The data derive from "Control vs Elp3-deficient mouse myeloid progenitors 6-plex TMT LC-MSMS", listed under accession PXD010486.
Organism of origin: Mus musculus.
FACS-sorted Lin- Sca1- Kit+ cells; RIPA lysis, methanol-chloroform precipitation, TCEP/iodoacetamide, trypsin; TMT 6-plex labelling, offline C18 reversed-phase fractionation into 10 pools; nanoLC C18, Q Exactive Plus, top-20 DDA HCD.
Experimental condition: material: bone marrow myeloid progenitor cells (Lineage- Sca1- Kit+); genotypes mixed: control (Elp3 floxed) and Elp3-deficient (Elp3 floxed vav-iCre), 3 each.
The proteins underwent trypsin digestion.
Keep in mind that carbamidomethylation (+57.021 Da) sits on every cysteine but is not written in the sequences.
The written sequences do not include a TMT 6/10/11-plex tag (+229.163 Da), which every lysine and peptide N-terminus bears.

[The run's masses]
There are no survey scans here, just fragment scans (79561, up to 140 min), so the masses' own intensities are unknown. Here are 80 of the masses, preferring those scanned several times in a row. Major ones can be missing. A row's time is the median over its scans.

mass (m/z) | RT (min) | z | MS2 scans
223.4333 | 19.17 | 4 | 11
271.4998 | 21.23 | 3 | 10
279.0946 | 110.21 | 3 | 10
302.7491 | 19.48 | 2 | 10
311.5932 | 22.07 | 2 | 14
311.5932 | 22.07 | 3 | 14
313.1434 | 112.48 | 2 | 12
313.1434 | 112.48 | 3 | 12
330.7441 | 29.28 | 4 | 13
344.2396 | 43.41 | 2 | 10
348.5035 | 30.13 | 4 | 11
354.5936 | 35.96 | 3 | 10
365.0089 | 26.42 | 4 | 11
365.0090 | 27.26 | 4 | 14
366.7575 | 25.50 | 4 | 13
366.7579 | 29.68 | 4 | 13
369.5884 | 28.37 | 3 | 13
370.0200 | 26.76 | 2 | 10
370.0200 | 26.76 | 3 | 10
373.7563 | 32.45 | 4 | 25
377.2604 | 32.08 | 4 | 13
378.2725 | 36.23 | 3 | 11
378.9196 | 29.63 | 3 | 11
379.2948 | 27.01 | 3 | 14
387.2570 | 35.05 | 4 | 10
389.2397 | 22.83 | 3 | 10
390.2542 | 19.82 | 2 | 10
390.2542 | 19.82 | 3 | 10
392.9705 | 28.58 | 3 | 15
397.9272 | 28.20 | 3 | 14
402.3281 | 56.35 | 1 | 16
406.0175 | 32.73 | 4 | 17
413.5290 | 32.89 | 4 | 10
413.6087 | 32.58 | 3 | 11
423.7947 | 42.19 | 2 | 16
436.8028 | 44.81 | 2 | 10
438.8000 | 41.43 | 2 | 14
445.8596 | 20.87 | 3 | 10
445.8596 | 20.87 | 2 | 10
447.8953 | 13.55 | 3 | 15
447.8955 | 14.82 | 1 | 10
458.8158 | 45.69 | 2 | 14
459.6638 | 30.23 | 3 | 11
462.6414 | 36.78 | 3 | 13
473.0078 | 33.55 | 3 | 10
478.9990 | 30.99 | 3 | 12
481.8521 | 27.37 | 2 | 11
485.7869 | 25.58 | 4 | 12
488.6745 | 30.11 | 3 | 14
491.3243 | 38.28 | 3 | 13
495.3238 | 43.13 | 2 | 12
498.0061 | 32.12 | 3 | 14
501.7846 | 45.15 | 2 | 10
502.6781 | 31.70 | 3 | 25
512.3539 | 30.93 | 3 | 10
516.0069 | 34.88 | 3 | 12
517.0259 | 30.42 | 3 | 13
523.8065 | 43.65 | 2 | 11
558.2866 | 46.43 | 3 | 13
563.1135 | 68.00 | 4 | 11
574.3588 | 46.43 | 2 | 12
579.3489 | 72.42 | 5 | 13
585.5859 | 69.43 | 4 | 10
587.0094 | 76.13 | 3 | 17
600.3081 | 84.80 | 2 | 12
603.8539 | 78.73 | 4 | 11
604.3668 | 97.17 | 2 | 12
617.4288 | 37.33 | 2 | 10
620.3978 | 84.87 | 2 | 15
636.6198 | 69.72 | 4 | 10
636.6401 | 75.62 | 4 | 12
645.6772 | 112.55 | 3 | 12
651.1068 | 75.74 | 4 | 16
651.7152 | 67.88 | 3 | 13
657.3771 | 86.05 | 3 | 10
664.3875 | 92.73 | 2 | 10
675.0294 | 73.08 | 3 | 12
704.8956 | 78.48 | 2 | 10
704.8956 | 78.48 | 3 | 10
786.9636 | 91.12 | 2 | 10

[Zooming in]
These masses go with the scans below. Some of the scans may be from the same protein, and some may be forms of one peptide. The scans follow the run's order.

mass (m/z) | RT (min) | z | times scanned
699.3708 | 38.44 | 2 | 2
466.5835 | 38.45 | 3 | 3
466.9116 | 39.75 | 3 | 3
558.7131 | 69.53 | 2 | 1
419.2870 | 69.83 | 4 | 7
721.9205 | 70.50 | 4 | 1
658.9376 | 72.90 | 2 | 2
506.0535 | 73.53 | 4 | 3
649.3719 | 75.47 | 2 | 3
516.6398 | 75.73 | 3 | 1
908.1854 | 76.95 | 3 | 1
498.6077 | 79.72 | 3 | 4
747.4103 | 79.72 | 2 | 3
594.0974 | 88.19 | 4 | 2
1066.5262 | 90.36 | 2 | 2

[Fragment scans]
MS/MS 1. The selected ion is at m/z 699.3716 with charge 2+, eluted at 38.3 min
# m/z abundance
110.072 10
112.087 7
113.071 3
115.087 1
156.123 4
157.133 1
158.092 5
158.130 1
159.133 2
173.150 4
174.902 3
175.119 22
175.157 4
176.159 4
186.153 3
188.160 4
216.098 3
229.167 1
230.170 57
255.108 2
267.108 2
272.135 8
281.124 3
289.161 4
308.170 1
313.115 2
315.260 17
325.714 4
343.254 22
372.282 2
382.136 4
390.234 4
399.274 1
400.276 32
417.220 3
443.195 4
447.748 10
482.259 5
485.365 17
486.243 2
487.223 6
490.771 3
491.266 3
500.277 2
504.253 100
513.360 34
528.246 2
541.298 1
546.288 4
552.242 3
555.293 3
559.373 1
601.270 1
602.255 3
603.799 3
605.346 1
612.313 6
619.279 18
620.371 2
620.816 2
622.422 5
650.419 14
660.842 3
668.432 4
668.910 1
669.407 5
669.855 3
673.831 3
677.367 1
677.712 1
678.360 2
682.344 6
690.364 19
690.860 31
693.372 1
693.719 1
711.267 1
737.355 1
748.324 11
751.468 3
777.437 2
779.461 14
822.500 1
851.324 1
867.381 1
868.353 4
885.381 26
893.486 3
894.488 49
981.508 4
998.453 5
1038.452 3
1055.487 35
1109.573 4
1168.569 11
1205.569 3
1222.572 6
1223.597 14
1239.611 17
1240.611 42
Peak identities:
175.119,y1 +R
289.161,y2 +N
417.220,y3 +Q
504.253,y4 +S
619.279,y5 +D
748.324,y6 +E
885.381,y7 +H
443.195,y7^2
1055.487,y9 +GI
528.246,y9^2
343.254,b1 +L
400.276,b2 +G
513.360,b3 +I
650.419,b4 +H
779.461,b5 +E
390.234,b5^2
894.488,b6 +D
447.748,b6^2
491.266,b7^2 +S
1109.573,b8 +Q
555.293,b8^2
612.313,b9^2 +N
158.092,y1-NH3
272.135,y2-NH3
486.243,y4-H2O
487.223,y4-NH3
601.270,y5-H2O
602.255,y5-NH3
868.353,y7-NH3
1038.452,y9-NH3
482.259,b7-H2O^2
546.288,b8-H2O^2
603.799,b9-NH3^2
315.260,a1
372.282,a2
485.365,a3
622.422,a4
751.468,a5
690.364,precursor-H2O^2
690.860,precursor-NH3^2
216.098,int SQ
267.108,int HE
308.170,int GIH
382.136,int HED
110.072,H immonium
112.087,R-NH3 immonium
230.170,whole tag
Interpretation: LGIHEDSQNR 99%
From: Heat shock protein HSP 90-alpha (Hsp90aa1, P07901)

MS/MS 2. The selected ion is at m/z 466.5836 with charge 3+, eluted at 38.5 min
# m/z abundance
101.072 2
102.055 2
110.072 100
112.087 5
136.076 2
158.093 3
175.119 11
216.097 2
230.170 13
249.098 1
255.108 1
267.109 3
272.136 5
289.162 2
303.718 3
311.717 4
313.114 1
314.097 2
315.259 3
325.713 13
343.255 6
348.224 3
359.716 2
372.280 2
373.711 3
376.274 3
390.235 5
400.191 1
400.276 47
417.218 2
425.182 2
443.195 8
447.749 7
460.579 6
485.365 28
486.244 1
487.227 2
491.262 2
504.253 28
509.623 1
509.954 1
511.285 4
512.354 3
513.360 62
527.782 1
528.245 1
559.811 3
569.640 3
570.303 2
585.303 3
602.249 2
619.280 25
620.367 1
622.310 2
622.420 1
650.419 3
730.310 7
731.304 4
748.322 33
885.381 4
Same neutral mass as scan 1, at another charge and at about the same time. The peaks in common include that scan's y2, y3, y4, y5, y6, y7, y7^2 and y9^2.
Peak identities:
175.119,y1 +R
289.162,y2 +N
417.218,y3 +Q
504.253,y4 +S
619.280,y5 +D
748.322,y6 +E
885.381,y7 +H
443.195,y7^2
528.245,y9^2 +GI
343.255,b1 +L
400.276,b2 +G
513.360,b3 +I
650.419,b4 +H
325.713,b4^2
390.235,b5^2 +E
447.749,b6^2 +D
491.262,b7^2 +S
158.093,y1-NH3
272.136,y2-NH3
400.191,y3-NH3
486.244,y4-H2O
487.227,y4-NH3
602.249,y5-NH3
730.310,y6-H2O
315.259,a1
372.280,a2
485.365,a3
622.420,a4
460.579,precursor-H2O^3
216.097,int SQ
249.098,int HE-H2O
267.109,int HE
101.072,Q immonium
102.055,E immonium
110.072,H immonium
112.087,R-NH3 immonium
230.170,whole tag
Interpretation: LGIHEDSQNR 99%
From: Heat shock protein HSP 90-alpha (Hsp90aa1, P07901)

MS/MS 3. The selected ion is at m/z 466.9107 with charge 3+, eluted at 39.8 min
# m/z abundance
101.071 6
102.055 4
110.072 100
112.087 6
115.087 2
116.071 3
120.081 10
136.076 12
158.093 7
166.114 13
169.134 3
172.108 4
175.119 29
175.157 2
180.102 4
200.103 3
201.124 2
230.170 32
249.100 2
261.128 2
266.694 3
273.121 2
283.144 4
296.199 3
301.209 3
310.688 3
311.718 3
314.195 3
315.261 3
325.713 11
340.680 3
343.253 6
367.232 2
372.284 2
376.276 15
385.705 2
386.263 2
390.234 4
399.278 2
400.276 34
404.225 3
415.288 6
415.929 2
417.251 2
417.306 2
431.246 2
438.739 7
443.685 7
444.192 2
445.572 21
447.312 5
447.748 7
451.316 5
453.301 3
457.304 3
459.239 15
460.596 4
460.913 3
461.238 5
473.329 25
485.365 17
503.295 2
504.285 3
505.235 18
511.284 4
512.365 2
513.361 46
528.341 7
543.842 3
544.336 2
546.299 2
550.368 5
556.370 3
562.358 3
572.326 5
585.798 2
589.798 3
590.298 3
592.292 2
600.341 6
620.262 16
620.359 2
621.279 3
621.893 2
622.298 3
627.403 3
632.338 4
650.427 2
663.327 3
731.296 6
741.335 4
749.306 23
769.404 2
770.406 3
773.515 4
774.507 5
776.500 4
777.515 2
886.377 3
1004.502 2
Relative to scan 2, this peptide measures about 0.98 Da heavier. The peaks in common include scan 2's b1, b2, b3, b4, b4^2, b5^2, b6^2 and y1. Moved by the same mass, divided by the ion's charge: that scan's y4 to 505.235, y5 to 620.262, y6 to 749.306, y7 to 886.377, y7^2 to 443.685.
Peak identities:
175.119,y1 +R
505.235,y4 +SQN[Deamidated]
620.262,y5 +D
749.306,y6 +E
886.377,y7 +H
443.685,y7^2
343.253,b1 +L
400.276,b2 +G
513.361,b3 +I
650.427,b4 +H
325.713,b4^2
390.234,b5^2 +E
447.748,b6^2 +D
158.093,y1-NH3
273.121,y2-NH3
731.296,y6-H2O
438.739,b6-H2O^2
315.261,a1
372.284,a2
485.365,a3
460.913,precursor-H2O^3
461.238,precursor-NH3^3
101.071,Q immonium
102.055,E immonium
110.072,H immonium
112.087,R-NH3 immonium
230.170,whole tag
Interpretation: LGIHEDSQN[Deamidated]R 95%
From: Heat shock protein HSP 90-alpha (Hsp90aa1, P07901)

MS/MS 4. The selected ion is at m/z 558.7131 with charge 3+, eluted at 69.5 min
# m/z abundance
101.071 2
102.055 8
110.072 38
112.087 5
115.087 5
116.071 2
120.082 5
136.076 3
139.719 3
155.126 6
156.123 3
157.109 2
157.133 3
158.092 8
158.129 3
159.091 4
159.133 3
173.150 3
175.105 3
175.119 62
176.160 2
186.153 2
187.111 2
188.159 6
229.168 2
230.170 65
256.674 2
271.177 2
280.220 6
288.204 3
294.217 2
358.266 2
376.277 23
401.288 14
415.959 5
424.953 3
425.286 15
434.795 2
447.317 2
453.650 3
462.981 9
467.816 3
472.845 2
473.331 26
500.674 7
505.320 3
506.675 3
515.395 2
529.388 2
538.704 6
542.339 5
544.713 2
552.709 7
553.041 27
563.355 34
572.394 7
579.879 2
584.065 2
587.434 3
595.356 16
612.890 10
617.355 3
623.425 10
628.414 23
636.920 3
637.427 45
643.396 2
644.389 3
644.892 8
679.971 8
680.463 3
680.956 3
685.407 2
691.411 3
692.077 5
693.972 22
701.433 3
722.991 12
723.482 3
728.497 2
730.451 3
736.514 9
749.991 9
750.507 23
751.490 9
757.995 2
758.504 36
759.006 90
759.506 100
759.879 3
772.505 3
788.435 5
Peak identities:
175.119,y1 +R
288.204,y2 +L
401.288,y3 +L
617.355,y5 +SE
730.451,y6 +L
587.434,b1 +K
294.217,b1^2
472.845,b2^2 +K
529.388,b3^2 +L
637.427,b5^2 +SE
693.972,b6^2 +L
750.507,b7^2 +L
157.109,y1-H2O
158.092,y1-NH3
271.177,y2-NH3
628.414,b5-H2O^2
552.709,precursor-H2O^3
553.041,precursor-NH3^3
102.055,E immonium
112.087,R-NH3 immonium
230.170,whole tag
Interpretation: KKLSELLR 80%; alternatively KKISELIR 15%
I/L variants: identical fragment masses.
From: Heat shock protein HSP 90-alpha (Hsp90aa1, P07901)

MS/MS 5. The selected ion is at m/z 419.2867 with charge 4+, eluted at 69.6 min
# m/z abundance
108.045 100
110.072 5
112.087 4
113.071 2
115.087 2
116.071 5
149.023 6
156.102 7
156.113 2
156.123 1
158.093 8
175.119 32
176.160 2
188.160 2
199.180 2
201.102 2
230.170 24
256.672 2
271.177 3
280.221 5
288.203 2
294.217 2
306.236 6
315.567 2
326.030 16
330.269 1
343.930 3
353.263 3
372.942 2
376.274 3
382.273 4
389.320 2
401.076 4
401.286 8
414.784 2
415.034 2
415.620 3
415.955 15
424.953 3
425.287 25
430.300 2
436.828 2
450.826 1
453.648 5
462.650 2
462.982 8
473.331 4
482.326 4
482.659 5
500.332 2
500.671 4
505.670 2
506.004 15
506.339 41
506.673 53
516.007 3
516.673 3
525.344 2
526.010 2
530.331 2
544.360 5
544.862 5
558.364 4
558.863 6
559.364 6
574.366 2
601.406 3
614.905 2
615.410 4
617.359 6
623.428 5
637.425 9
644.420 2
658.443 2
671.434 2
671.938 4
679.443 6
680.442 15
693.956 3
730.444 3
Peak identities:
175.119,y1 +R
288.203,y2 +L
401.286,y3 +L
530.331,y4 +E
617.359,y5 +S
730.444,y6 +L
544.360,y7^2 +K
294.217,b1^2 +K
315.567,b2^3 +K
353.263,b3^3 +L
382.273,b4^3 +S
637.425,b5^2 +E
425.287,b5^3
693.956,b6^2 +L
462.982,b6^3
500.671,b7^3 +L
158.093,y1-NH3
271.177,y2-NH3
414.784,precursor-H2O^4
415.034,precursor-NH3^4
112.087,R-NH3 immonium
230.170,whole tag
544.862,y7^2 13C
Interpretation: KKLSELLR 85%; alternatively KKISELIR 15%
I/L variants: identical fragment masses.
From: Heat shock protein HSP 90-alpha (Hsp90aa1, P07901)

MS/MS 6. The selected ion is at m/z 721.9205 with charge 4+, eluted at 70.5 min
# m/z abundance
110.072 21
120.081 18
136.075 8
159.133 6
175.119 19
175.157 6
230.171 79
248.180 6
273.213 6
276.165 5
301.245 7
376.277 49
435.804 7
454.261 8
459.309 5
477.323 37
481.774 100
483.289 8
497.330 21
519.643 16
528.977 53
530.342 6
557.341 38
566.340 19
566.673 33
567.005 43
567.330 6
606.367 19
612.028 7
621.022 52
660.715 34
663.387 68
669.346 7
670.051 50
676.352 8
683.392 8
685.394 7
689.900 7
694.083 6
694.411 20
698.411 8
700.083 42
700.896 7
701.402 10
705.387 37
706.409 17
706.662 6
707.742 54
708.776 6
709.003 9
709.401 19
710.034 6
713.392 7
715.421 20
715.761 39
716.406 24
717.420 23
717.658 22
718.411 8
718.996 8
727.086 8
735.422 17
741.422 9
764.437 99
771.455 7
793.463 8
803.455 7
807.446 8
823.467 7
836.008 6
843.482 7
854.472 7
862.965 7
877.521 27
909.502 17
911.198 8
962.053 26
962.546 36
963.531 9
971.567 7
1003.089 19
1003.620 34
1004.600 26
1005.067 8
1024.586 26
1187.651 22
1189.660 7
Peak identities:
376.277,y1 +K
477.323,y2 +T
606.367,y3 +E
663.387,y4 +G
764.437,y5 +T
877.521,y6 +I
1024.586,y7 +F
1187.651,y8 +Y
962.053,y12^2
566.340,b8^3
459.309,y2-H2O
715.421,b6-NH3^2
717.420,precursor-NH3^4
110.072,H immonium
120.081,F immonium
136.075,Y immonium
230.171,whole tag
566.673,b8^3 13C
567.005,b8^3 13C2
962.546,y12^2 13C
Interpretation: MKENQKHIYFITGETK via the M+1 peak 70%; alternatively MKEN[Deamidated]QKHIYFITGETK 25%
The extra dalton could be deamidation or an isotope peak.
From: Heat shock protein HSP 90-alpha (Hsp90aa1, P07901)

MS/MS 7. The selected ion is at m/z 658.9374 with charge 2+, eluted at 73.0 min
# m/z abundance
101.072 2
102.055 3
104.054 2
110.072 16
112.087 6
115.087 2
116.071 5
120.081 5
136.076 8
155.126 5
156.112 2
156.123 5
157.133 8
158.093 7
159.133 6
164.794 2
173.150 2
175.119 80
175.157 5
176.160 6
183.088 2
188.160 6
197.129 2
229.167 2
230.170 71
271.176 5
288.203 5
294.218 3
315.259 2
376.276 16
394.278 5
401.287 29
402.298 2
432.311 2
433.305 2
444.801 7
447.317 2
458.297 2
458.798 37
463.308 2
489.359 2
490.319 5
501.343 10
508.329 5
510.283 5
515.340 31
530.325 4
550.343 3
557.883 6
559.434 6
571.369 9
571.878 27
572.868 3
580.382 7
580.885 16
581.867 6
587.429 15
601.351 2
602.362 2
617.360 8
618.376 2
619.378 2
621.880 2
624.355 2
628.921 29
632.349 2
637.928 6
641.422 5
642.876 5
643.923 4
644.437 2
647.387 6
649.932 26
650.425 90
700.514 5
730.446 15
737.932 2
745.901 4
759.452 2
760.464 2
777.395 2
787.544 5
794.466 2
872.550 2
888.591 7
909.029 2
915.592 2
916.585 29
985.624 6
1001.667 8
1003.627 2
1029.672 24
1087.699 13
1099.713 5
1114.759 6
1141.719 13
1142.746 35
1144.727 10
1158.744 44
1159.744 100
Relative to scan 5, the neutral mass is about 357.26 Da lighter. Recurring here: scan 5's y1, y2, y3, y4, y5 and y6. Moved by the same mass, divided by the ion's charge: scan 5's b5^2 to 458.798 (b4^2 here), b6^2 to 515.340 (b5^2 here).
Peak identities:
175.119,y1 +R
288.203,y2 +L
401.287,y3 +L
530.325,y4 +E
617.360,y5 +S
730.446,y6 +L
587.429,b1 +K
700.514,b2 +L
787.544,b3 +S
916.585,b4 +E
458.798,b4^2
1029.672,b5 +L
515.340,b5^2
1142.746,b6 +L
571.878,b6^2
158.093,y1-NH3
271.176,y2-NH3
559.434,a1
888.591,a4
1114.759,a6
649.932,precursor-H2O^2
650.425,precursor-NH3^2
102.055,E immonium
112.087,R-NH3 immonium
230.170,whole tag
Interpretation: KLSELLR 80%; alternatively KISELIR 15%
I/L variants: identical fragment masses.
From: Heat shock protein HSP 90-alpha (Hsp90aa1, P07901) (or a close relative)

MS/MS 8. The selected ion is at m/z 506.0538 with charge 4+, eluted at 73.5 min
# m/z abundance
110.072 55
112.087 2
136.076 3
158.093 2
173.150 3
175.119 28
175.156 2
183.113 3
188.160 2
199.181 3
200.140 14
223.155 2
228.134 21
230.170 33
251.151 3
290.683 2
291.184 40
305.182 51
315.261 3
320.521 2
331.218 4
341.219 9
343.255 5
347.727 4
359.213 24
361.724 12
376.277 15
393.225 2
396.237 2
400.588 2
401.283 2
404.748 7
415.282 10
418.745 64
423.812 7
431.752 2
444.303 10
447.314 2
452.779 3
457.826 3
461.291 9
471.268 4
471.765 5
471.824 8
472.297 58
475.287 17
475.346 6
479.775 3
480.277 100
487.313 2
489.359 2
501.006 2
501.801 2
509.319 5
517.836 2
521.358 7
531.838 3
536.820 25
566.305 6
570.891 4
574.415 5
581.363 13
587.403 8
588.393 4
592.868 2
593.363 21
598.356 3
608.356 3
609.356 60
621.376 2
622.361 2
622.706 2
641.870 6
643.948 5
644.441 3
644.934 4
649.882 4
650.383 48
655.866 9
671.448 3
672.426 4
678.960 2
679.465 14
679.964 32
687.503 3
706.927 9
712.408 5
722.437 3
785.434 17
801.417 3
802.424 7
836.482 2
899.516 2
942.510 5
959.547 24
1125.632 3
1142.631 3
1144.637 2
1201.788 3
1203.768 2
Peak identities:
175.119,y1 +R
431.752,y5^2
959.547,y6 +P
480.277,y6^2
320.521,y6^3
536.820,y7^2 +I
593.363,y8^2 +L
650.383,y9^2 +N
706.927,y10^2 +I
359.213,b1 +E
472.297,b2 +L
609.356,b3 +H
305.182,b3^2
722.437,b4 +I
361.724,b4^2
836.482,b5 +N
418.745,b5^2
475.287,b6^2 +L
158.093,y1-NH3
471.268,y6-H2O^2
471.765,y6-NH3^2
641.870,y9-NH3^2
331.218,a1
444.303,a2
581.363,a3
501.801,precursor-NH3^4
200.140,int IN-CO
223.155,int LH-CO
228.134,int IN
251.151,int LH
341.219,int INL
785.434,int PSKQD
110.072,H immonium
112.087,R-NH3 immonium
230.170,whole tag
Interpretation: ELHINLIPSKQDR 99%
From: Heat shock protein HSP 90-alpha (Hsp90aa1, P07901)

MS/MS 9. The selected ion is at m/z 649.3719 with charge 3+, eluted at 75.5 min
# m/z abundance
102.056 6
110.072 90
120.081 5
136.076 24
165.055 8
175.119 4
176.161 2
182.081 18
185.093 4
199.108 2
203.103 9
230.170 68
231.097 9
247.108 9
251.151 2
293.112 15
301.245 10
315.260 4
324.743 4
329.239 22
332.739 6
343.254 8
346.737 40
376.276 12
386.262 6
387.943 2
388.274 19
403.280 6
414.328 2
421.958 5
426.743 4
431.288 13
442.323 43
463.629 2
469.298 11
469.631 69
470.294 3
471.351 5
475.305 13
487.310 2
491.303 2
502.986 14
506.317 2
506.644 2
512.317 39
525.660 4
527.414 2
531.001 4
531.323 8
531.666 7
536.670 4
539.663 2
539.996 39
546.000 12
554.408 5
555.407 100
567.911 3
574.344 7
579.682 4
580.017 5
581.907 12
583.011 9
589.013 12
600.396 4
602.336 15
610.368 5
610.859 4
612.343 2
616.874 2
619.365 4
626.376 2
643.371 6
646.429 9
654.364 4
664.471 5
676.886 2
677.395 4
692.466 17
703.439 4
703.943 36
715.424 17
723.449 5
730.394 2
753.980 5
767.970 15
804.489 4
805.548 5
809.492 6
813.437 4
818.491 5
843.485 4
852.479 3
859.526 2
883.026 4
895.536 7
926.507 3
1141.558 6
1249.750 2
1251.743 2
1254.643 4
Peak identities:
182.081,y1 +Y
1141.558,y7
1254.643,y8 +L
329.239,b1 +V
442.323,b2 +I
555.407,b3 +L
692.466,b4 +H
346.737,b4^2
805.548,b5 +L
403.280,b5^2
581.907,b6^2 +K
646.429,b7^2 +E
703.943,b8^2 +D
767.970,b9^2 +Q
818.491,b10^2 +T
293.112,y2-H2O
809.492,b10-H2O^2
301.245,a1
414.328,a2
527.414,a3
664.471,a4
643.371,precursor-H2O^3
203.103,int TE-CO
231.097,int TE
251.151,int LH
469.298,int KE-H2O
471.351,int LK
487.310,int KE
600.396,int LKE
602.336,int KED
715.424,int LKED
730.394,int KEDQ
102.056,E immonium
110.072,H immonium
136.076,Y immonium
230.170,whole tag
Interpretation: VILHLKEDQTEY 99%
From: Heat shock protein HSP 90-alpha (Hsp90aa1, P07901) (or a close relative)

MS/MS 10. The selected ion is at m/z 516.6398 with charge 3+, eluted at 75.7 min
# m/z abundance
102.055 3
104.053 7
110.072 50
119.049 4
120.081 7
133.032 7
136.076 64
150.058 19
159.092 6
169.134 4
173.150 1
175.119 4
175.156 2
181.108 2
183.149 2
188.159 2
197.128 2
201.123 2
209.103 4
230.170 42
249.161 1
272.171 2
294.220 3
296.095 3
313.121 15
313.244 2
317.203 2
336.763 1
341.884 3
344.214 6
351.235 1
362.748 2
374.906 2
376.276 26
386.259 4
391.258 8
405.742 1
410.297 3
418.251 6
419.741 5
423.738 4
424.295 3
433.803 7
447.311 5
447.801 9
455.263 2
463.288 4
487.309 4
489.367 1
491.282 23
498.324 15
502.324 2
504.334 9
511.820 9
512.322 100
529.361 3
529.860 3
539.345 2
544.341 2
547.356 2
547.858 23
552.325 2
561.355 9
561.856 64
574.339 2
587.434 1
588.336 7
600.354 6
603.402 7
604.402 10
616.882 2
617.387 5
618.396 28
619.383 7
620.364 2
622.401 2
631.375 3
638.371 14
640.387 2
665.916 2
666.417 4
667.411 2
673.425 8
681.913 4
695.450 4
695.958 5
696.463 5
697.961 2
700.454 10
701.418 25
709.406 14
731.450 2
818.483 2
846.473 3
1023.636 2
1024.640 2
Peak identities:
150.058,y1 +M
313.121,y2 +Y
587.434,b1 +K
294.220,b1^2
362.748,b2^2 +H
391.258,b3^2 +G
447.801,b4^2 +L
1023.636,b5 +E
512.322,b5^2
561.856,b6^2 +V
618.396,b7^2 +I
102.055,E immonium
104.053,M immonium
110.072,H immonium
136.076,Y immonium
230.170,whole tag
1024.640,b5 13C
Interpretation: KHGLEVIYM 99%
From: Heat shock protein HSP 90-alpha (Hsp90aa1, P07901)

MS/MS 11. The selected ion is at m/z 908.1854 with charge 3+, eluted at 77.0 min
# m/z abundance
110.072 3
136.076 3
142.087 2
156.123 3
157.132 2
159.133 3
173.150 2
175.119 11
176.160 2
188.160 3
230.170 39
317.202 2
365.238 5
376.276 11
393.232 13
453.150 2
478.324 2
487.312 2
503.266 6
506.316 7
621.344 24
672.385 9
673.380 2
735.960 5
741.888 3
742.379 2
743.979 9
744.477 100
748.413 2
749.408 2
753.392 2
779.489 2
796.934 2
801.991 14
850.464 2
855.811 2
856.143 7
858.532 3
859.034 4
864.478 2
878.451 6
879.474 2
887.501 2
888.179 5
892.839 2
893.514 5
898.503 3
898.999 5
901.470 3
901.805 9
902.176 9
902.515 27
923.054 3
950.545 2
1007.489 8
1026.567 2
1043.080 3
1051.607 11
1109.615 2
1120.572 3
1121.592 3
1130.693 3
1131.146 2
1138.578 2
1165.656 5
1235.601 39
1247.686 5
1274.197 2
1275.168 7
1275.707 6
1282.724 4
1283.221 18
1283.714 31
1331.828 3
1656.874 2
Peak identities:
175.119,y1 +R
672.385,y5
1130.693,y7 +TK
744.477,y8^2 +K
801.991,y9^2 +N[Deamidated]
858.532,y10^2 +L
923.054,y11^2 +E
1051.607,y13^2 +QE
1165.656,y15^2 +ID
393.232,b1 +Y
506.316,b2 +I
621.344,b3 +D
749.408,b4 +Q
878.451,b5 +E
1007.489,b6 +E
1120.572,b7 +L
1235.601,b8 +N[Deamidated]
796.934,b9^2 +K
1131.146,b13^2
735.960,y8-NH3^2
1043.080,y13-NH3^2
365.238,a1
478.324,a2
902.176,precursor-H2O^3
902.515,precursor-NH3^3
136.076,Y immonium
230.170,whole tag
859.034,y10^2 13C
Interpretation: YIDQEELN[Deamidated]KTKPIWTR 99%
From: Heat shock protein HSP 90-alpha (Hsp90aa1, P07901) (or a close relative)

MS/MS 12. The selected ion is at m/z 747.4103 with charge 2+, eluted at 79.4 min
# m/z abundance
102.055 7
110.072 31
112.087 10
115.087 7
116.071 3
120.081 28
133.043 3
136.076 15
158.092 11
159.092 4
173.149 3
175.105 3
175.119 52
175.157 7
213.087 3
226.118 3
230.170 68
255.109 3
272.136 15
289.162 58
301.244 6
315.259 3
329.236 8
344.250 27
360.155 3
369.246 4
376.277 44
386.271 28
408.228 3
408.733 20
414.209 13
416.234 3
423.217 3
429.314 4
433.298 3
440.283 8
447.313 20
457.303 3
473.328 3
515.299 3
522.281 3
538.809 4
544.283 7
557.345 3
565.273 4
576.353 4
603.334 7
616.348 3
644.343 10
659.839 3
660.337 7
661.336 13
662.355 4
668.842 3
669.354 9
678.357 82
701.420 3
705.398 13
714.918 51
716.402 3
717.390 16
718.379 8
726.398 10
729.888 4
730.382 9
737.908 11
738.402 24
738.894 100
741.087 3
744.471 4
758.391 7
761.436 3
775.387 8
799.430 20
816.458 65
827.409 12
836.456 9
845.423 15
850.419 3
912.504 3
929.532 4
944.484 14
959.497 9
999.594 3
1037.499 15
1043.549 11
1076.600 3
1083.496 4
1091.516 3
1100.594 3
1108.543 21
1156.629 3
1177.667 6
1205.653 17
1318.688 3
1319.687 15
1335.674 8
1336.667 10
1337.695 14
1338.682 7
Peak identities:
175.119,y1 +R
289.162,y2 +N
565.273,y4 +FE
678.357,y5 +L
1037.499,y8 +PFD
1108.543,y9 +A
386.271,b1 +R
457.303,b2 +A
701.420,b4 +PF
816.458,b5 +D
408.733,b5^2
929.532,b6 +L
1076.600,b7 +F
538.809,b7^2
1205.653,b8 +E
603.334,b8^2
1319.687,b9 +N
158.092,y1-NH3
272.136,y2-NH3
660.337,y5-H2O
661.336,y5-NH3
1091.516,y9-NH3
440.283,b2-NH3
799.430,b5-NH3
912.504,b6-NH3
429.314,a2
738.402,precursor-H2O^2
738.894,precursor-NH3^2
360.155,int PFD
102.055,E immonium
112.087,R-NH3 immonium
120.081,F immonium
230.170,whole tag
Interpretation: RAPFDLFENR 99%
From: Heat shock protein HSP 90-alpha (Hsp90aa1, P07901)

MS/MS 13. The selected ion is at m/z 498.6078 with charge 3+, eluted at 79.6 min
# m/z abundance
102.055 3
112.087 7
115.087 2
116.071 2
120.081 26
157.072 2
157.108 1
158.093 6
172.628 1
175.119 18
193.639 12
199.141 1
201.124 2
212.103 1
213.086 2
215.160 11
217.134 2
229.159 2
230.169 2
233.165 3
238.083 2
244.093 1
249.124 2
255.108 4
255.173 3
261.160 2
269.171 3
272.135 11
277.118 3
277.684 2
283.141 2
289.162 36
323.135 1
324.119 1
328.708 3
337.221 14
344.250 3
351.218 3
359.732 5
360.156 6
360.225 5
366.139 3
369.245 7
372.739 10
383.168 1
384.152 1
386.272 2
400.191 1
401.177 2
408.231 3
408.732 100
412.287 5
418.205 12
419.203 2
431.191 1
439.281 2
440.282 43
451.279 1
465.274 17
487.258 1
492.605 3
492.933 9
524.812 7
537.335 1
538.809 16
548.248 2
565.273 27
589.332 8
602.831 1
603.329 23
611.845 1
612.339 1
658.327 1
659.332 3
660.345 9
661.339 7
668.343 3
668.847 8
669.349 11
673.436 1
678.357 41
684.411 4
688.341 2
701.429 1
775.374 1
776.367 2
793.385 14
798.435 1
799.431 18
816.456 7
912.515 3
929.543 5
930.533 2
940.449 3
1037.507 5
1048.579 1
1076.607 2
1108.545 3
Same neutral mass as scan 12, in a different charge state and at about the same time. Recurring here: that scan's b7^2, b8^2, y1, y2, y4, y5, y8 and y9.
Peak identities:
175.119,y1 +R
289.162,y2 +N
418.205,y3 +E
565.273,y4 +F
283.141,y4^2
678.357,y5 +L
793.385,y6 +D
940.449,y7 +F
1037.507,y8 +P
1108.545,y9 +A
386.272,b1 +R
193.639,b1^2
229.159,b2^2 +A
277.684,b3^2 +P
701.429,b4 +F
351.218,b4^2
816.456,b5 +D
408.732,b5^2
929.543,b6 +L
465.274,b6^2
1076.607,b7 +F
538.809,b7^2
603.329,b8^2 +E
660.345,b9^2 +N
157.108,y1-H2O
158.093,y1-NH3
272.135,y2-NH3
400.191,y3-H2O
401.177,y3-NH3
548.248,y4-NH3
775.374,y6-H2O
440.282,b2-NH3
537.335,b3-NH3
269.171,b3-NH3^2
799.431,b5-NH3
912.515,b6-NH3
673.436,a4
492.605,precursor-H2O^3
492.933,precursor-NH3^3
233.165,int LF-CO
244.093,int EN
249.124,int FE-CO
261.160,int LF
277.118,int FE
360.156,int PFD
431.191,int APFD
102.055,E immonium
112.087,R-NH3 immonium
120.081,F immonium
230.169,whole tag
Interpretation: RAPFDLFENR 99%
From: Heat shock protein HSP 90-alpha (Hsp90aa1, P07901)

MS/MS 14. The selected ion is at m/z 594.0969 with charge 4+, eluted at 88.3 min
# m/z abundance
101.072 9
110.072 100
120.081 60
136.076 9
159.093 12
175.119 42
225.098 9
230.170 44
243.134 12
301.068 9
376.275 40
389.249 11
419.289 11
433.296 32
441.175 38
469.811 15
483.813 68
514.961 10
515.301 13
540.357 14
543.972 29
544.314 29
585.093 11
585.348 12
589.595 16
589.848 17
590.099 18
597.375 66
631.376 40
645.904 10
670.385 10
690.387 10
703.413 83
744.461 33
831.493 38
Peak identities:
175.119,y1 +R
389.249,y3 +TL
631.376,y5 +IE
744.461,y6 +I
831.493,y7 +S
419.289,b3^2 +KHL
483.813,b4^2 +E
540.357,b5^2 +I
597.375,b6^2 +N
645.904,b7^2 +P
703.413,b8^2 +D
514.961,b9^3 +H
543.972,b10^3 +S
589.595,precursor-H2O^4
589.848,precursor-NH3^4
225.098,int HS
243.134,int LE
110.072,H immonium
230.170,whole tag
590.099,precursor-NH3^4 13C
Interpretation: KHLEINPDHSIIETLR 99%
From: Heat shock protein HSP 90-alpha (Hsp90aa1, P07901)

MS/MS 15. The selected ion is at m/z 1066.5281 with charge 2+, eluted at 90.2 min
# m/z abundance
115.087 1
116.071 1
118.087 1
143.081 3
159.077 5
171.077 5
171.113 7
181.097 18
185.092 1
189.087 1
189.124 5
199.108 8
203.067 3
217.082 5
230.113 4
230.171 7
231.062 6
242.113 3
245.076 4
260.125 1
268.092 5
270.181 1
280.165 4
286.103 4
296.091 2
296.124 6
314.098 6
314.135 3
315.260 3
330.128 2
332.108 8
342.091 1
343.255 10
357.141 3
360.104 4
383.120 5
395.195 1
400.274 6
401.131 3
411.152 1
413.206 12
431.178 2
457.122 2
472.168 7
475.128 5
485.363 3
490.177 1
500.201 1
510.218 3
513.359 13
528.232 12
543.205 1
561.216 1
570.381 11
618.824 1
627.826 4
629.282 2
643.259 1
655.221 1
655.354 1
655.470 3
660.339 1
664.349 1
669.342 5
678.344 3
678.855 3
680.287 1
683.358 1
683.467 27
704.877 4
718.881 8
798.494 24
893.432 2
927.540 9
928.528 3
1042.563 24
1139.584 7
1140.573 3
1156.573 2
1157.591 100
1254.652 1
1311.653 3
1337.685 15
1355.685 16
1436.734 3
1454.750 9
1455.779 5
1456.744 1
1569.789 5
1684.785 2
Peak identities:
118.087,y1 +V
189.124,y2 +A
343.255,b1 +L
400.274,b2 +G
513.359,b3 +L
570.381,b4 +G
683.467,b5 +I
798.494,b6 +D
927.540,b7 +E
1042.563,b8 +D
1157.591,b9 +D
1254.652,b10 +P
1355.685,b11 +T
1454.750,b12 +V
1569.789,b13 +D
171.113,y2-H2O
1139.584,b9-H2O
1337.685,b11-H2O
1436.734,b12-H2O
315.260,a1
485.363,a3
655.470,a5
115.087,int AA-CO
143.081,int AA
159.077,int SA
171.077,int TS-H2O
181.097,int PT-H2O
189.087,int TS
199.108,int PT
203.067,int DD-CO
217.082,int DT
230.113,int SAA
231.062,int DD
242.113,int TSA-H2O
245.076,int DE
260.125,int TSA
296.124,int DPT-H2O
314.098,int DDT-H2O
314.135,int DPT
330.128,int VDD
332.108,int DDT
342.091,int DED-H2O
360.104,int DED
413.206,int DPTV
431.178,int TVDD
475.128,int DEDD
528.232,int PTVDD
629.282,int PTVDDT
230.171,whole tag
Interpretation: LGLGIDEDDPTVDDTSAAV 99%
From: Heat shock protein HSP 90-alpha (Hsp90aa1, P07901)

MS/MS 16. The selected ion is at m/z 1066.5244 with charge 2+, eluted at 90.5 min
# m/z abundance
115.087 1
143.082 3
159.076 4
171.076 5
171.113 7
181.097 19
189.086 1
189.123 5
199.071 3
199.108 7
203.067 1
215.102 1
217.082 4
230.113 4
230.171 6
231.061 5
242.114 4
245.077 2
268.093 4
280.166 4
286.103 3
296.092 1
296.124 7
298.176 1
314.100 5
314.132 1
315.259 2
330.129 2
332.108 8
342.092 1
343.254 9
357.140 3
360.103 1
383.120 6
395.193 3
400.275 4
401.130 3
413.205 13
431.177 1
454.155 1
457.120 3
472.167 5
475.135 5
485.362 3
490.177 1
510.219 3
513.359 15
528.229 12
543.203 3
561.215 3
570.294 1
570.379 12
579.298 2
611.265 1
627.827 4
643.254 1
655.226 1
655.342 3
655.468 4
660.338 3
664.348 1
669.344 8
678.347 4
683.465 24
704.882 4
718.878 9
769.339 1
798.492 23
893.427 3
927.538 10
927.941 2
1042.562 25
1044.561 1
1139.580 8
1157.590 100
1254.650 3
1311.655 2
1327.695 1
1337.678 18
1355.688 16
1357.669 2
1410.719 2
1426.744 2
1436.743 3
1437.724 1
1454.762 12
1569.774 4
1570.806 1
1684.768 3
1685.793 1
Same precursor as scan 15 and at about the same time. Shared peaks include that scan's b7, b8, b9, b10, b11, b12, b13 and y2.
Peak identities:
189.123,y2 +AV
343.254,b1 +L
400.275,b2 +G
513.359,b3 +L
570.379,b4 +G
683.465,b5 +I
798.492,b6 +D
927.538,b7 +E
1042.562,b8 +D
1157.590,b9 +D
1254.650,b10 +P
1355.688,b11 +T
1454.762,b12 +V
1569.774,b13 +D
171.113,y2-H2O
1139.580,b9-H2O
1337.678,b11-H2O
1436.743,b12-H2O
315.259,a1
485.362,a3
655.468,a5
1327.695,a11
115.087,int AA-CO
143.082,int AA
159.076,int SA
171.076,int TS-H2O
181.097,int PT-H2O
189.086,int TS
199.071,int DT-H2O
199.108,int PT
203.067,int DD-CO
215.102,int VD
217.082,int DT
230.113,int SAA
231.061,int DD
245.077,int DE
280.166,int PTV-H2O
296.124,int DPT-H2O
298.176,int PTV
314.100,int DDT-H2O
314.132,int DPT
330.129,int VDD
332.108,int DDT
342.092,int DED-H2O
360.103,int DED
413.205,int DPTV
431.177,int TVDD
528.229,int PTVDD
230.171,whole tag
Interpretation: LGLGIDEDDPTVDDTSAAV 99%
From: Heat shock protein HSP 90-alpha (Hsp90aa1, P07901)

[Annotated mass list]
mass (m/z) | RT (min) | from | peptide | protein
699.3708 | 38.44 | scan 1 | LGIHEDSQNR | Hsp90aa1
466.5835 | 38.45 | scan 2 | LGIHEDSQNR | Hsp90aa1
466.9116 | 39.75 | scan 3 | LGIHEDSQN[Deamidated]R | Hsp90aa1
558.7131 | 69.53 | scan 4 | KKLSELLR (I or L uncertain) | Hsp90aa1
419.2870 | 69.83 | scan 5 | KKLSELLR | Hsp90aa1
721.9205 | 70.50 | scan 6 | MKENQKHIYFITGETK via the M+1 peak (uncertain) | Hsp90aa1
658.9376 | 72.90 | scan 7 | KLSELLR (I or L uncertain) | Hsp90aa1 (or a close relative)
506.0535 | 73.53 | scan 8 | ELHINLIPSKQDR | Hsp90aa1
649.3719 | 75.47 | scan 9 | VILHLKEDQTEY | Hsp90aa1 (or a close relative)
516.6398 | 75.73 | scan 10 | KHGLEVIYM | Hsp90aa1
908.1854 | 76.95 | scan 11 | YIDQEELN[Deamidated]KTKPIWTR | Hsp90aa1 (or a close relative)
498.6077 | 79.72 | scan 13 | RAPFDLFENR | Hsp90aa1
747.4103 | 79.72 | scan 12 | RAPFDLFENR | Hsp90aa1
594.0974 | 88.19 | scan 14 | KHLEINPDHSIIETLR | Hsp90aa1
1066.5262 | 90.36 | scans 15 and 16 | LGLGIDEDDPTVDDTSAAV | Hsp90aa1

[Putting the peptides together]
- Scans 1, 2, 3, 4, 5, 6, 7, 8, 9, 10, 11, 12, 13, 14, 15 and 16: 11 peptides of Heat shock protein HSP 90-alpha (Hsp90aa1, P07901). These scans cover residues 75-87, 186-197, 285-300, 347-356, 448-465, 485-500, 514-522, 633-648 and 695-713 of its 733 residues. 3 of the peptides could also come from a close relative.